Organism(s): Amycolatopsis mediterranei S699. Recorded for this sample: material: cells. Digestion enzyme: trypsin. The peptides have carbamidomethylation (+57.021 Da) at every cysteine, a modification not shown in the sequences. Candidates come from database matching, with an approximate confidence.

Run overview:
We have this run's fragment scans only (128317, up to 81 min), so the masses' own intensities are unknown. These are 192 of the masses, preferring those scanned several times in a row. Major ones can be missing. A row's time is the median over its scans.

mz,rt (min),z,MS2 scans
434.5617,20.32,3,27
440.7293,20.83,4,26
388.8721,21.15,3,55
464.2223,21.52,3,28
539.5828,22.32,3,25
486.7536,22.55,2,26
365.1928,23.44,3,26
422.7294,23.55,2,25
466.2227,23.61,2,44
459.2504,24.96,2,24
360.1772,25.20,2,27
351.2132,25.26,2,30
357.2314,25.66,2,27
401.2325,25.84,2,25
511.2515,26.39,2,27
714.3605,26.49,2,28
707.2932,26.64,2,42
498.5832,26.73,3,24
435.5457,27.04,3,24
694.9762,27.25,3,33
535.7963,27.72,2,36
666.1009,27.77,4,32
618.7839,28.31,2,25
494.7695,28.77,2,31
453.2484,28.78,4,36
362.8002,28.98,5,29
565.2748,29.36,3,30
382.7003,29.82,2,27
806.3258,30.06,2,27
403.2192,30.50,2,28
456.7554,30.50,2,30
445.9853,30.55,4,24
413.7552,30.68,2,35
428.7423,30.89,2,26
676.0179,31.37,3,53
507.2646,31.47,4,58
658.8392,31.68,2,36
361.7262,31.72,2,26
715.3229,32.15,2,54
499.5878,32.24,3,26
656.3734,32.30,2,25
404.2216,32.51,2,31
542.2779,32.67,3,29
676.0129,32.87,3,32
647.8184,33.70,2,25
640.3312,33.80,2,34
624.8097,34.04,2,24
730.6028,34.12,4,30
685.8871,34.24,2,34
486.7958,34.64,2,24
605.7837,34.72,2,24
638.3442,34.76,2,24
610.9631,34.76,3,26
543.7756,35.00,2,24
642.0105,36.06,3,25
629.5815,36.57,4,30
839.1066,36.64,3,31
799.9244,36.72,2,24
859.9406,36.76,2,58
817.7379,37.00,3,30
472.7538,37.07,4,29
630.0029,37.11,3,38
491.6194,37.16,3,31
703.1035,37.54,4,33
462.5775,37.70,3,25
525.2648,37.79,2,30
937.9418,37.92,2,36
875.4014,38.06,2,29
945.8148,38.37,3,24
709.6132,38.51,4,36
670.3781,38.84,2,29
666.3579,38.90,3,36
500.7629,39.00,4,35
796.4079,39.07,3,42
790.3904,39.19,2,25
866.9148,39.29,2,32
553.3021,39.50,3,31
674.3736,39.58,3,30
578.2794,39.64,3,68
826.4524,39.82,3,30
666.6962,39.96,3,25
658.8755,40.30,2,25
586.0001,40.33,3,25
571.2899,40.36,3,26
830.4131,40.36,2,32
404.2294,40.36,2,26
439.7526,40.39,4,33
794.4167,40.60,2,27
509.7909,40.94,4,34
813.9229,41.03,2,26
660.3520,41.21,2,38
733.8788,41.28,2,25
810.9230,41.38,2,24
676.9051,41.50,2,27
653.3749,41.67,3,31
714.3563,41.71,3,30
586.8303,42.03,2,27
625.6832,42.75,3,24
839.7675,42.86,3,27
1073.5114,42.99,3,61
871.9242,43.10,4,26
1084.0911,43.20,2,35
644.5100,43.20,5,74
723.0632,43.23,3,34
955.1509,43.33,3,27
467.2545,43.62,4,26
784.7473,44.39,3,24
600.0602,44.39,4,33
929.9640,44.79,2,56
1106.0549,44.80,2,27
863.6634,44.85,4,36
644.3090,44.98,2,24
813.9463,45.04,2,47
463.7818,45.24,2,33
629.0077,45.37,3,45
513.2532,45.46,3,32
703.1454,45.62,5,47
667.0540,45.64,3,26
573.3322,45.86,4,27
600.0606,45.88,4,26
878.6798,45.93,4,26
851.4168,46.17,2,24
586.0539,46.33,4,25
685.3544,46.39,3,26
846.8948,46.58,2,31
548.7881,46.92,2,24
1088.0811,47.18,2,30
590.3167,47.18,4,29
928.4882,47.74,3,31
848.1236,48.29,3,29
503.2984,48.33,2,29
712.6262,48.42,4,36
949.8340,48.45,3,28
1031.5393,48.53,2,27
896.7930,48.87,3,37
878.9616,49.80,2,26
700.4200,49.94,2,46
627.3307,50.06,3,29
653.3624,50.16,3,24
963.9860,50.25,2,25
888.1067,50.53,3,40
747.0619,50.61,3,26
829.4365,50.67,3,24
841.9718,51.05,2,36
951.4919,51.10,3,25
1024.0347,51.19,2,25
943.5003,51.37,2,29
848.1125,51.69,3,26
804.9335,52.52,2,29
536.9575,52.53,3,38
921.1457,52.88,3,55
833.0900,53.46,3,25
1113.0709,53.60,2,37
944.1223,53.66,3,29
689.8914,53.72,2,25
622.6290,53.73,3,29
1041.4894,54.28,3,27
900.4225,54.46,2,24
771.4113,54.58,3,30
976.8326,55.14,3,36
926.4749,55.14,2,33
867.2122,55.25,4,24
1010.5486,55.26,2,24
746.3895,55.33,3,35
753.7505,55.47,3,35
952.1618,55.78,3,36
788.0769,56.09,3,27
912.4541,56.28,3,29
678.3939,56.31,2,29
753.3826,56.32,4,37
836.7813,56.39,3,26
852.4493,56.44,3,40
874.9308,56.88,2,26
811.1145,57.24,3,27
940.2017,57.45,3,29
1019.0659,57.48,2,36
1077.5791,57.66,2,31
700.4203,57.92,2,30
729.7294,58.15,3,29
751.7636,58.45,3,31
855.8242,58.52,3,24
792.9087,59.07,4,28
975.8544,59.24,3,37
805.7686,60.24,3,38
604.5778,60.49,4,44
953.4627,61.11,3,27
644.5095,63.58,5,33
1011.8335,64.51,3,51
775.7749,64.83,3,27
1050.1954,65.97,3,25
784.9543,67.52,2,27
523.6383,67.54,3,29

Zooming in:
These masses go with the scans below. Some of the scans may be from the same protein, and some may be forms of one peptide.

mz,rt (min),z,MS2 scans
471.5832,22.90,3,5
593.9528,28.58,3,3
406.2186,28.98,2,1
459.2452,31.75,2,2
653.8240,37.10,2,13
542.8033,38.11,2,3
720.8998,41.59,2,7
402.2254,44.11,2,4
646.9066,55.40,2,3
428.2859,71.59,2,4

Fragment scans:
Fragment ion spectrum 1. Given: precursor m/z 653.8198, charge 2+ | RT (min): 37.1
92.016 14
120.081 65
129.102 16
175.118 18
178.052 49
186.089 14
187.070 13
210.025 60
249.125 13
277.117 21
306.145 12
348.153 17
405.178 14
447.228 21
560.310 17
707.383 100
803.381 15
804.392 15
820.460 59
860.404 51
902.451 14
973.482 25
Peptide: ADDGQIFLSGQR
Confidence: 90%
Protein: Peptide ABC transporter ATPase (RAM_47540, A0A9R0P7S6)
Peak identities: 120.08 [imm(F)]; 175.12 [y1]; 187.07 [b2]; 447.23 [y4]; 560.31 [y5]; 707.38 [y6]; 820.46 [y7]; 860.40 [b8]

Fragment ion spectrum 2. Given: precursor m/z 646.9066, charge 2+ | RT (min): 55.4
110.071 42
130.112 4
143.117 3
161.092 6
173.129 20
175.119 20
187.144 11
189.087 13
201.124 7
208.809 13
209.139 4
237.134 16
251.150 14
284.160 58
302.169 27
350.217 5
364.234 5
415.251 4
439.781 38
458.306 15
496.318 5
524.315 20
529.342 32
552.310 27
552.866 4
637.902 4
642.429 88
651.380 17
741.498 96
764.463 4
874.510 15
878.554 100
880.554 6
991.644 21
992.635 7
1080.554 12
Peptide: TSLLHVLAGILR
Confidence: 99%
Protein: Peptide ABC transporter ATPase (RAM_47540, A0A9R0P7S6)
Peak identities: 110.07 [imm(H)]; 161.09 [a2]; 173.13 [internal SL-CO]; 175.12 [y1]; 189.09 [b2]; 201.12 [internal SL]; 209.14 [internal HV-CO]; 237.13 [internal HV]; 251.15 [internal LH]; 284.16 [b3-H2O]; 302.17 [b3]; 350.22 [internal LHV]; 364.23 [internal LLH]; 415.25 [b4]; 439.78 [y8^2]; 458.31 [y4]; 496.32 [y9^2]; 524.32 [a5]; 529.34 [y5]; 552.31 [b5]; 552.87 [y10^2]; 637.90 [p-H2O^2]; 642.43 [y6]; 651.38 [b6]; 741.50 [y7]; 764.46 [b7]; 874.51 [b9-H2O]; 878.55 [y8]; 991.64 [y9]

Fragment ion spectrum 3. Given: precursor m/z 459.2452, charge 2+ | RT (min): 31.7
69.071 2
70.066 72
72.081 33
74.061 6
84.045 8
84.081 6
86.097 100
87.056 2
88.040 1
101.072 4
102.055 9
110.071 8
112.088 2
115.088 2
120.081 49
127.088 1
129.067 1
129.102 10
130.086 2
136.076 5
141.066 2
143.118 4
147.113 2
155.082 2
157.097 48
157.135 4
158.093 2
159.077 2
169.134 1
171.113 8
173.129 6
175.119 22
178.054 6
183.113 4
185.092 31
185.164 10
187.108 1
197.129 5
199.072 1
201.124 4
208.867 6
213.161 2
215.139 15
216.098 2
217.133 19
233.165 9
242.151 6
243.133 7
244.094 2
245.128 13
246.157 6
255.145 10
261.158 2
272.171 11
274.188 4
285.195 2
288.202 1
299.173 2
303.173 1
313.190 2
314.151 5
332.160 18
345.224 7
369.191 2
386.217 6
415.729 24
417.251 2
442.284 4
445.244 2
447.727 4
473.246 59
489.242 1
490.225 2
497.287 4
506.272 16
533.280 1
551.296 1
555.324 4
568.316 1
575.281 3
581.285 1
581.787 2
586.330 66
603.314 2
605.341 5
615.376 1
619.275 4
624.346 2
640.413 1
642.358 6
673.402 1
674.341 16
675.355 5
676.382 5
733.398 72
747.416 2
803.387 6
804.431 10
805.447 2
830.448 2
Peptide: SPFLSNPR
Confidence: 99%
Protein: Protein translocase subunit SecD (secD, A0A9R0UAI5)
Peak identities: 70.07 [imm(P)]; 86.10 [imm(L/I)]; 87.06 [imm(N)]; 112.09 [imm(R-NH3)]; 120.08 [imm(F)]; 157.10 [a2]; 158.09 [y1-NH3]; 173.13 [internal LS-CO]; 175.12 [y1]; 183.11 [internal LS-H2O]; 185.09 [b2]; 201.12 [internal LS]; 217.13 [internal PF-CO]; 233.17 [internal FL-CO]; 245.13 [internal PF]; 255.15 [y2-NH3]; 261.16 [internal FL]; 272.17 [y2]; 314.15 [b3-H2O]; 332.16 [b3]; 369.19 [y3-NH3]; 386.22 [y3]; 415.73 [y7^2]; 417.25 [a4]; 445.24 [b4]; 473.25 [y4]; 568.32 [y5-H2O]; 586.33 [y5]; 733.40 [y6]; 830.45 [y7]

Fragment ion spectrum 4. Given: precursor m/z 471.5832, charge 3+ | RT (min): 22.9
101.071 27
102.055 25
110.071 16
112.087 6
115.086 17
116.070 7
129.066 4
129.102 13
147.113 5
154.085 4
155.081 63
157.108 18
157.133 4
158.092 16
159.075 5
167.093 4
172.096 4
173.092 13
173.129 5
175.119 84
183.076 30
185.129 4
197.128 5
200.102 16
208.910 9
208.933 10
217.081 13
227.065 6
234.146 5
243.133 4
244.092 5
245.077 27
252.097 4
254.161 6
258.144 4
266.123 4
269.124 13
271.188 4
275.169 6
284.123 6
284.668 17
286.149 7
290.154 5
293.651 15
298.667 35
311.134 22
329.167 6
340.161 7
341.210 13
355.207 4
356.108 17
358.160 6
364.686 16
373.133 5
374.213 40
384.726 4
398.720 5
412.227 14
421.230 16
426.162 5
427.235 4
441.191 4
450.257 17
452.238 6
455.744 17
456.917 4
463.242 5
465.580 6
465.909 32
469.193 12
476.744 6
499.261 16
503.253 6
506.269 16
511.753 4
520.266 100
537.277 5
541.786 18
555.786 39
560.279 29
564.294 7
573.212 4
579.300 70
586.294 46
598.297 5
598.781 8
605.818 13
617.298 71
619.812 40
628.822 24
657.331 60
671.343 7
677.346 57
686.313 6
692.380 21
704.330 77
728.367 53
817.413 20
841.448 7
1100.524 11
Peptide: RRPGELSGGEAQR
Confidence: 99%
Protein: Peptide ABC transporter ATPase (RAM_47540, A0A9R0P7S6)
Peak identities: 101.07 [imm(Q)]; 102.06 [imm(E)]; 112.09 [imm(R-NH3)]; 155.08 [internal PG]; 157.11 [b2^2]; 158.09 [y1-NH3]; 175.12 [y1]; 200.10 [internal AQ]; 234.15 [b4^2]; 243.13 [internal EL]; 244.09 [internal GGE]; 254.16 [internal RP]; 258.14 [internal LSG]; 284.12 [internal PGE]; 286.15 [y2-NH3]; 290.15 [b5-NH3^2]; 298.67 [b5^2]; 355.21 [b6^2]; 374.21 [y3]; 398.72 [b7^2]; 427.24 [b8^2]; 450.26 [b4-NH3]; 455.74 [b9^2]; 465.58 [p-H2O^3]; 465.91 [p-NH3^3]; 503.25 [y4]; 511.75 [b10-NH3^2]; 520.27 [b10^2]; 555.79 [b11^2]; 560.28 [y5]; 579.30 [b5-NH3]; 617.30 [y6]; 619.81 [b12^2]; 628.82 [y12^2]; 686.31 [y7-H2O]; 692.38 [b6-NH3]; 704.33 [y7]; 817.41 [y8]; 1100.52 [y11]
Probable co-eluting peptide: EAQDELAASSHQK, 3+, precursor 471.89. Ions: 147.11 [y1]; 275.17 [y2]; 412.23 [y3]; 499.26 [y4]; 573.21 [b5]; 586.29 [y5]; 657.33 [y6]; 728.37 [y7]; 841.45 [y8]

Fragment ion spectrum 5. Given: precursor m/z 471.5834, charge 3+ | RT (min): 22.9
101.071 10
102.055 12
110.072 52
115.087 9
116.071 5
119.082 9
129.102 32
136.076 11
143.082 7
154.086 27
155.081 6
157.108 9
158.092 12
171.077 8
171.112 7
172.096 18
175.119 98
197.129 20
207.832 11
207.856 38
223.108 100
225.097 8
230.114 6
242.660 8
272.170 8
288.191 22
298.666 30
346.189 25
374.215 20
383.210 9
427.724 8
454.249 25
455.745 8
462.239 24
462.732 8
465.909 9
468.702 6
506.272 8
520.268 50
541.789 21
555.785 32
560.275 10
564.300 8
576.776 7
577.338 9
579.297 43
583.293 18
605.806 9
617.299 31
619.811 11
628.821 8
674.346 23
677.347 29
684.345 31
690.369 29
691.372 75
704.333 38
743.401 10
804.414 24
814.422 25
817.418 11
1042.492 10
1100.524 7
The same precursor as scan 4 and at about the same time. The peaks in common include scan 4's y1, y3, y5, y6, y7, y8, y11 and y12^2.
Peptide: RRPGELSGGEAQR
Confidence: 99%
Protein: Peptide ABC transporter ATPase (RAM_47540, A0A9R0P7S6)
Peak identities: 101.07 [imm(Q)]; 102.06 [imm(E)]; 157.11 [b2^2]; 158.09 [y1-NH3]; 175.12 [y1]; 298.67 [b5^2]; 374.22 [y3]; 455.75 [b9^2]; 465.91 [p-NH3^3]; 520.27 [b10^2]; 555.79 [b11^2]; 560.28 [y5]; 579.30 [b5-NH3]; 617.30 [y6]; 619.81 [b12^2]; 628.82 [y12^2]; 704.33 [y7]; 817.42 [y8]; 1100.52 [y11]

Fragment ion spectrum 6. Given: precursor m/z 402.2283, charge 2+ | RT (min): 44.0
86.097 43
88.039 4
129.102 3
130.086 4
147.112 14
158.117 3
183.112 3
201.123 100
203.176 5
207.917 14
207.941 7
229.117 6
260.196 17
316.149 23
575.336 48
Peptide: DLSDILK
Confidence: 98%
Protein: Protein translocase subunit SecD (secD, A0A9R0UAI5)
Peak identities: 86.10 [imm(L/I)]; 88.04 [a1]; 129.10 [y1-H2O]; 130.09 [y1-NH3]; 147.11 [y1]; 201.12 [a2]; 229.12 [b2]; 260.20 [y2]; 316.15 [b3]; 575.34 [y5]

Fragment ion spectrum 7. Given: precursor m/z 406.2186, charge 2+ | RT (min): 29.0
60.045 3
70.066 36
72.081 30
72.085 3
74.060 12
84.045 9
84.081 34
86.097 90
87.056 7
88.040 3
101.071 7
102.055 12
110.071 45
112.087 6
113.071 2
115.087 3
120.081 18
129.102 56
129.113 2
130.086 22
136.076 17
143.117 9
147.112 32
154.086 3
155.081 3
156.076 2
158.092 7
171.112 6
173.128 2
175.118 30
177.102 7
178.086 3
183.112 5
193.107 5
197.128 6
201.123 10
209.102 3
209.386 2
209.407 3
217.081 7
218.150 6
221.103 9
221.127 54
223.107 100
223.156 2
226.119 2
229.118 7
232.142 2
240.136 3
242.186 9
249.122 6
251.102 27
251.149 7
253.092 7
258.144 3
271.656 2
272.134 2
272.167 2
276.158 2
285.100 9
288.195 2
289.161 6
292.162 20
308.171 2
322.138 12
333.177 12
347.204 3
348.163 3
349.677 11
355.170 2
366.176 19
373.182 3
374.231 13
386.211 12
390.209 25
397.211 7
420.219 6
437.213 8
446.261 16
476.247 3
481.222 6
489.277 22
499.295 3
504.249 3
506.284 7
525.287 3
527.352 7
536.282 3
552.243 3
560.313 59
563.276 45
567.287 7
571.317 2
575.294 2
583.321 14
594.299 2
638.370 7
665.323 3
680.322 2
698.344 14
Peptide: IDHLGEK
Confidence: 99%
Protein: Peptide ABC transporter ATPase (RAM_47540, A0A9R0P7S6)
Peak identities: 84.05 [imm(E-H2O)]; 84.08 [imm(K-NH3)]; 86.10 [imm(L/I)]; 88.04 [imm(D)]; 102.06 [imm(E)]; 110.07 [imm(H)]; 129.10 [y1-H2O]; 130.09 [y1-NH3]; 147.11 [y1]; 201.12 [a2]; 229.12 [b2]; 240.14 [b4^2]; 258.14 [y2-H2O]; 276.16 [y2]; 292.16 [y5^2]; 308.17 [internal HLG]; 333.18 [y3]; 348.16 [b3-H2O]; 349.68 [y6^2]; 366.18 [b3]; 397.21 [p-H2O^2]; 437.21 [internal HLGE]; 446.26 [y4]; 536.28 [b5]; 583.32 [y5]; 665.32 [b6]; 698.34 [y6]

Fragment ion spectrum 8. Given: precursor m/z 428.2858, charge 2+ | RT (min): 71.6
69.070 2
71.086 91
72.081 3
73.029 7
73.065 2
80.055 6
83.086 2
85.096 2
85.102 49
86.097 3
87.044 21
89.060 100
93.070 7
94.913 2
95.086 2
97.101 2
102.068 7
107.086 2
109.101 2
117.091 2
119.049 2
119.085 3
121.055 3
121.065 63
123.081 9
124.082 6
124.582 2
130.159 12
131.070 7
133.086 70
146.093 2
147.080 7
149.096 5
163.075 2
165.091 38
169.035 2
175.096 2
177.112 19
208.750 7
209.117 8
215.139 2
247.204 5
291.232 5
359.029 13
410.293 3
Peptide: not identified

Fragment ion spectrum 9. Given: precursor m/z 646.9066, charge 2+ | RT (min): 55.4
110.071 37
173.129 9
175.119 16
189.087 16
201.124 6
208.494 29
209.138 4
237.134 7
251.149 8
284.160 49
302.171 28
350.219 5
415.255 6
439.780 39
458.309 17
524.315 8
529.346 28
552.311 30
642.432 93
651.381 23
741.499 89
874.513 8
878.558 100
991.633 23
The same precursor as scan 2 and at about the same time. Recurring here: that scan's y1, y4, y5, y6, y7, y8, y8^2 and y9.
Peptide: TSLLHVLAGILR
Confidence: 99%
Protein: Peptide ABC transporter ATPase (RAM_47540, A0A9R0P7S6)
Peak identities: 110.07 [imm(H)]; 173.13 [internal SL-CO]; 175.12 [y1]; 189.09 [b2]; 201.12 [internal SL]; 209.14 [internal HV-CO]; 237.13 [internal HV]; 251.15 [internal LH]; 284.16 [b3-H2O]; 302.17 [b3]; 350.22 [internal LHV]; 415.26 [b4]; 439.78 [y8^2]; 458.31 [y4]; 524.32 [a5]; 529.35 [y5]; 552.31 [b5]; 642.43 [y6]; 651.38 [b6]; 741.50 [y7]; 874.51 [b9-H2O]; 878.56 [y8]; 991.63 [y9]

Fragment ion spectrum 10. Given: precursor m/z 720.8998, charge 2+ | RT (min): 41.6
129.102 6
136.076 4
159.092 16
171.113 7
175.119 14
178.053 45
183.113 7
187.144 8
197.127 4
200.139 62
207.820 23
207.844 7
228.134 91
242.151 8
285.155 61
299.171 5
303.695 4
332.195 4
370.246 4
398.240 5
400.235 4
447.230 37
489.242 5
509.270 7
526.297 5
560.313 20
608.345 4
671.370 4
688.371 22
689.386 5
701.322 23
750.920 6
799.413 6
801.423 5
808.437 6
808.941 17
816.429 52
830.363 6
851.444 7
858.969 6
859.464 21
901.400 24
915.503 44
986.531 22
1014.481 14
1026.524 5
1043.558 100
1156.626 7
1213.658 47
Peptide: NLGLGAVQQLGSQR
Confidence: 99%
Protein: Protein translocase subunit SecD (secD, A0A9R0UAI5)
Peak identities: 175.12 [y1]; 200.14 [a2]; 228.13 [b2]; 285.16 [b3]; 299.17 [internal AVQ]; 370.25 [a4]; 398.24 [b4]; 447.23 [y4]; 509.27 [b6-NH3]; 526.30 [b6]; 560.31 [y5]; 608.35 [b7-NH3]; 688.37 [y6]; 799.41 [y7-NH3]; 816.43 [y7]; 915.50 [y8]; 986.53 [y9]; 1026.52 [y10-NH3]; 1043.56 [y10]; 1156.63 [y11]; 1213.66 [y12]
Probable co-eluting peptide: LGAWLAEPDNAER, 2+, precursor 721.36. Ions: 171.11 [b2]; 242.15 [b3]; 489.24 [y4]; 701.32 [y6]; 830.36 [y7]; 901.40 [y8]; 1014.48 [y9]

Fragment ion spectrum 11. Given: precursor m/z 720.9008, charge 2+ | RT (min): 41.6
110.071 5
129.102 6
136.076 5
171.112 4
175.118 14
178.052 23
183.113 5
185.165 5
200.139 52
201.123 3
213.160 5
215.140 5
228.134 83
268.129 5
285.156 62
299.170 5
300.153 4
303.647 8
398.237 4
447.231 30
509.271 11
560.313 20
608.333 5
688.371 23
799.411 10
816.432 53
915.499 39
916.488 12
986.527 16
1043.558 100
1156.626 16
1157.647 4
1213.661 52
The same precursor as scan 10 and at about the same time. Recurring here: that scan's y5, y6, y7, y8, y9, y10, y11 and y12.
Peptide: NLGLGAVQQLGSQR
Confidence: 99%
Protein: Protein translocase subunit SecD (secD, A0A9R0UAI5)
Peak identities: 171.11 [internal LG]; 175.12 [y1]; 200.14 [a2]; 228.13 [b2]; 268.13 [b3-NH3]; 285.16 [b3]; 299.17 [internal AVQ]; 398.24 [b4]; 447.23 [y4]; 509.27 [b6-NH3]; 560.31 [y5]; 608.33 [b7-NH3]; 688.37 [y6]; 799.41 [y7-NH3]; 816.43 [y7]; 915.50 [y8]; 986.53 [y9]; 1043.56 [y10]; 1156.63 [y11]; 1213.66 [y12]

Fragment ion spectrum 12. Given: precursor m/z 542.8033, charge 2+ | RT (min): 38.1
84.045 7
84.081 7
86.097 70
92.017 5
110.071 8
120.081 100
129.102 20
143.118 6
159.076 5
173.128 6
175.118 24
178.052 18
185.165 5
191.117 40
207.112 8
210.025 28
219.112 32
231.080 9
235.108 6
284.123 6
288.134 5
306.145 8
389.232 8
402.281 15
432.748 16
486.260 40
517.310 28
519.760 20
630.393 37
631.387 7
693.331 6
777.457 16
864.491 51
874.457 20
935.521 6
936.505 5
Peptide: not identified

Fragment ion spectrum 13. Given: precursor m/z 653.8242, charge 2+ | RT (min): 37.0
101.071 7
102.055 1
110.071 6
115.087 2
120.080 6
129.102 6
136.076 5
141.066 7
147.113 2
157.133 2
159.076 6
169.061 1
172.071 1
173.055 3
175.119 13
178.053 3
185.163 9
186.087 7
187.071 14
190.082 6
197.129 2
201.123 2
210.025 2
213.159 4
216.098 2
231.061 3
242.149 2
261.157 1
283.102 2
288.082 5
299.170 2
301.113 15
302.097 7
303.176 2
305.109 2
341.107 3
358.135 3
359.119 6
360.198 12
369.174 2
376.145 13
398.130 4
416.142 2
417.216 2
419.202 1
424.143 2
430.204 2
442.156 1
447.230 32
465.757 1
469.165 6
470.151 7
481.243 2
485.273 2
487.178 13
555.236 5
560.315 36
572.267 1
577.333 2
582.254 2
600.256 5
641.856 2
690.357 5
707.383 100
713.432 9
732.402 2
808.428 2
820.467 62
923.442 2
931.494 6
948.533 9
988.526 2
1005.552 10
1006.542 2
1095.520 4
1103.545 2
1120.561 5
Same precursor as scan 1 and at about the same time. The peaks in common include scan 1's b2, y1, y4, y5, y6 and y7.
Peptide: ADDGQIFLSGQR
Confidence: 99%
Protein: Peptide ABC transporter ATPase (RAM_47540, A0A9R0P7S6)
Peak identities: 101.07 [imm(Q)]; 120.08 [imm(F)]; 159.08 [a2]; 169.06 [b2-H2O]; 173.06 [internal DG]; 175.12 [y1]; 186.09 [internal GQ]; 187.07 [b2]; 201.12 [internal LS]; 231.06 [internal DD]; 242.15 [internal QI]; 261.16 [internal IF]; 288.08 [internal DDG]; 299.17 [internal GQI]; 301.11 [internal DGQ]; 302.10 [b3]; 303.18 [y2]; 341.11 [b4-H2O]; 359.12 [b4]; 360.20 [y3]; 416.14 [internal DDGQ]; 430.20 [y4-NH3]; 447.23 [y4]; 465.76 [y8-H2O^2]; 469.17 [b5-H2O]; 470.15 [b5-NH3]; 487.18 [b5]; 560.32 [y5]; 572.27 [a6]; 582.25 [b6-H2O]; 600.26 [b6]; 690.36 [y6-NH3]; 707.38 [y6]; 820.47 [y7]; 931.49 [y8-NH3]; 948.53 [y8]; 988.53 [y9-NH3]; 1005.55 [y9]; 1103.55 [y10-NH3]; 1120.56 [y10]

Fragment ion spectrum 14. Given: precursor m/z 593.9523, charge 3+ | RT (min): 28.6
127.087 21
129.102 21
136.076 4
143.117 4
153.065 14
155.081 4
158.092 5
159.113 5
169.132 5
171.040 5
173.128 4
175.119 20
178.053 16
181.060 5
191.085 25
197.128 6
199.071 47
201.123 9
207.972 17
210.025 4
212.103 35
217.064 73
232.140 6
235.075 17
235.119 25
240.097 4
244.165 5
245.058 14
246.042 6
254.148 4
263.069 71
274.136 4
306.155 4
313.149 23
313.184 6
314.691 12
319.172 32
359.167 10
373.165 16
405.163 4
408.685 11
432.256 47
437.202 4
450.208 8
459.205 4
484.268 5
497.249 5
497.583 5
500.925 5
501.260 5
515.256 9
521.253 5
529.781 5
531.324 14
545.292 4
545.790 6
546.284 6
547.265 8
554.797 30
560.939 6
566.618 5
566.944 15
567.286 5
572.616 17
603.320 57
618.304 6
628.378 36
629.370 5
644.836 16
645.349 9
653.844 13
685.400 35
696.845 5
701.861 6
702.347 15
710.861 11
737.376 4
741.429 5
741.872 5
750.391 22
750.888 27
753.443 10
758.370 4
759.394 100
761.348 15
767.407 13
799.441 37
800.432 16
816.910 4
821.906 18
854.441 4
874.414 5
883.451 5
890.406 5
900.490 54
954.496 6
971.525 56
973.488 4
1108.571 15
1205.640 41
Peptide: M[Oxidation]DPNTPHATNGPVLSGR
Confidence: 99%
Protein: Peptide ABC transporter ATPase (RAM_47540, A0A9R0P7S6)
Peak identities: 127.09 [internal GP-CO]; 155.08 [internal GP]; 158.09 [y1-NH3]; 169.13 [internal PV-CO]; 173.13 [internal LS-CO]; 175.12 [y1]; 197.13 [internal PV]; 199.07 [b2-CH4SO]; 201.12 [internal LS]; 212.10 [internal PN]; 232.14 [y2]; 235.08 [a2]; 235.12 [internal PH]; 245.06 [b2-H2O]; 254.15 [internal GPV]; 263.07 [b2]; 306.16 [internal PHA]; 313.15 [internal PNT]; 314.69 [y6^2]; 319.17 [y3]; 405.16 [b7^2]; 432.26 [y4]; 450.21 [internal NTPH]; 531.32 [y5]; 545.79 [y11-H2O^2]; 546.28 [y11-NH3^2]; 547.27 [internal PNTPH]; 554.80 [y11^2]; 572.62 [p-CH4SO^3]; 603.32 [y12^2]; 628.38 [y6]; 644.84 [y13-H2O^2]; 653.84 [y13^2]; 685.40 [y7]; 701.86 [y14-H2O^2]; 702.35 [y14-NH3^2]; 710.86 [y14^2]; 750.39 [y15-H2O^2]; 750.89 [y15-H2O^2 iso1]; 759.39 [y15^2]; 799.44 [y8]; 816.91 [y16^2]; 900.49 [y9]; 954.50 [y10-NH3]; 971.53 [y10]; 1205.64 [y12]

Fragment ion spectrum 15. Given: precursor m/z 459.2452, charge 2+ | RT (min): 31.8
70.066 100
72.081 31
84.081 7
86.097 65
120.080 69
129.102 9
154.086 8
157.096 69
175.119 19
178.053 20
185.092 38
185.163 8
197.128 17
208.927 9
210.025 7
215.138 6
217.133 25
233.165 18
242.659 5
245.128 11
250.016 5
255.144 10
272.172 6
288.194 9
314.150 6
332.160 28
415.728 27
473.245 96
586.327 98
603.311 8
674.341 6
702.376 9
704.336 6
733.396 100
The same precursor as scan 3 and at about the same time. Shared peaks include that scan's b2, b3, y1, y2, y4, y5, y6 and y7^2.
Peptide: SPFLSNPR
Confidence: 99%
Protein: Protein translocase subunit SecD (secD, A0A9R0UAI5)
Peak identities: 70.07 [imm(P)]; 86.10 [imm(L/I)]; 120.08 [imm(F)]; 157.10 [a2]; 175.12 [y1]; 185.09 [b2]; 217.13 [internal PF-CO]; 245.13 [internal PF]; 255.14 [y2-NH3]; 272.17 [y2]; 314.15 [b3-H2O]; 332.16 [b3]; 415.73 [y7^2]; 473.25 [y4]; 586.33 [y5]; 733.40 [y6]

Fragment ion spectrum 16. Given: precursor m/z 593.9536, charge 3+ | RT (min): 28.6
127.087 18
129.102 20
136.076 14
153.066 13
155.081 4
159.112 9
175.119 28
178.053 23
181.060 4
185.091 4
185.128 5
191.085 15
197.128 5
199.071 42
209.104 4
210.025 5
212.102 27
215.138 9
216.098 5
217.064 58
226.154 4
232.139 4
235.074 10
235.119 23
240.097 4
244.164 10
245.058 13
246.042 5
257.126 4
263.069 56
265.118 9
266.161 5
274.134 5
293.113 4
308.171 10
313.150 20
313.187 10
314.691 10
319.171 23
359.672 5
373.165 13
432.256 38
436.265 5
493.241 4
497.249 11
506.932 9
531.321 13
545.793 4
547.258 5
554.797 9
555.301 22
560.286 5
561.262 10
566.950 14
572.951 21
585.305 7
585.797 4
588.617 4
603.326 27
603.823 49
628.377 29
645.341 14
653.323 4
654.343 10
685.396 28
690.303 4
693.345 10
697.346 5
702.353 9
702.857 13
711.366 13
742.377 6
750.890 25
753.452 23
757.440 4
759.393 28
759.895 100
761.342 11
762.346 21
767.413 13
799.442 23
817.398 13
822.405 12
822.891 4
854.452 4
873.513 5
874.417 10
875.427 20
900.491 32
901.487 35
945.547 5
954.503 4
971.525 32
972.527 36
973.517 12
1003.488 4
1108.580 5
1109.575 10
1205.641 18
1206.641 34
Same precursor as scan 14 and at about the same time. The peaks in common include scan 14's y7, y8, y9, y10, y11^2, y12, y12^2 and y15^2.
Peptide: M[Oxidation]DPNTPHATNGPVLSGR
Confidence: 99%
Protein: Peptide ABC transporter ATPase (RAM_47540, A0A9R0P7S6)
Peak identities: 175.12 [y1]; 199.07 [b2-CH4SO]; 232.14 [y2]; 235.07 [a2]; 245.06 [b2-H2O]; 263.07 [b2]; 266.16 [y5^2]; 313.15 [internal PNT]; 314.69 [y6^2]; 319.17 [y3]; 432.26 [y4]; 531.32 [y5]; 545.79 [y11-H2O^2]; 547.26 [internal PNTPH]; 554.80 [y11^2]; 603.33 [y12^2]; 628.38 [y6]; 645.34 [y13-NH3^2]; 685.40 [y7]; 702.35 [y14-NH3^2]; 702.86 [y14-NH3^2 iso1]; 750.89 [y15-NH3^2]; 759.39 [y15^2]; 799.44 [y8]; 900.49 [y9]; 901.49 [y9 iso1]; 954.50 [y10-NH3]; 971.53 [y10]; 972.53 [y10 iso1]; 1108.58 [y11]; 1205.64 [y12]

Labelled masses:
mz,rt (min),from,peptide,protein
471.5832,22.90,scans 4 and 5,RRPGELSGGEAQR,Peptide ABC transporter ATPase (A0A9R0P7S6)
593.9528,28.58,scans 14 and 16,M[Oxidation]DPNTPHATNGPVLSGR,Peptide ABC transporter ATPase (A0A9R0P7S6)
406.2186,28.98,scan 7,IDHLGEK,Peptide ABC transporter ATPase (A0A9R0P7S6)
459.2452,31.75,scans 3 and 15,SPFLSNPR,secD
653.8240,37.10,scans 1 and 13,ADDGQIFLSGQR,Peptide ABC transporter ATPase (A0A9R0P7S6)
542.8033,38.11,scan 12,not assigned,-
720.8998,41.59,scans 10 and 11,NLGLGAVQQLGSQR,secD
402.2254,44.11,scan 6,DLSDILK,secD
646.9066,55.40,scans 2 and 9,TSLLHVLAGILR,Peptide ABC transporter ATPase (A0A9R0P7S6)
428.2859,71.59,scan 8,not assigned,-

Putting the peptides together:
- Scans 1, 2, 4, 5, 7, 9, 13, 14 and 16: 5 peptides of Peptide ABC transporter ATPase (RAM_47540, A0A9R0P7S6). These scans cover residues 1-17, 53-83 and 145-157 of its 233 residues.
- Scans 3, 6, 10, 11 and 15: 3 peptides of Protein translocase subunit SecD (secD, A0A9R0UAI5). These scans cover residues 373-379 and 566-587 of its 601 residues.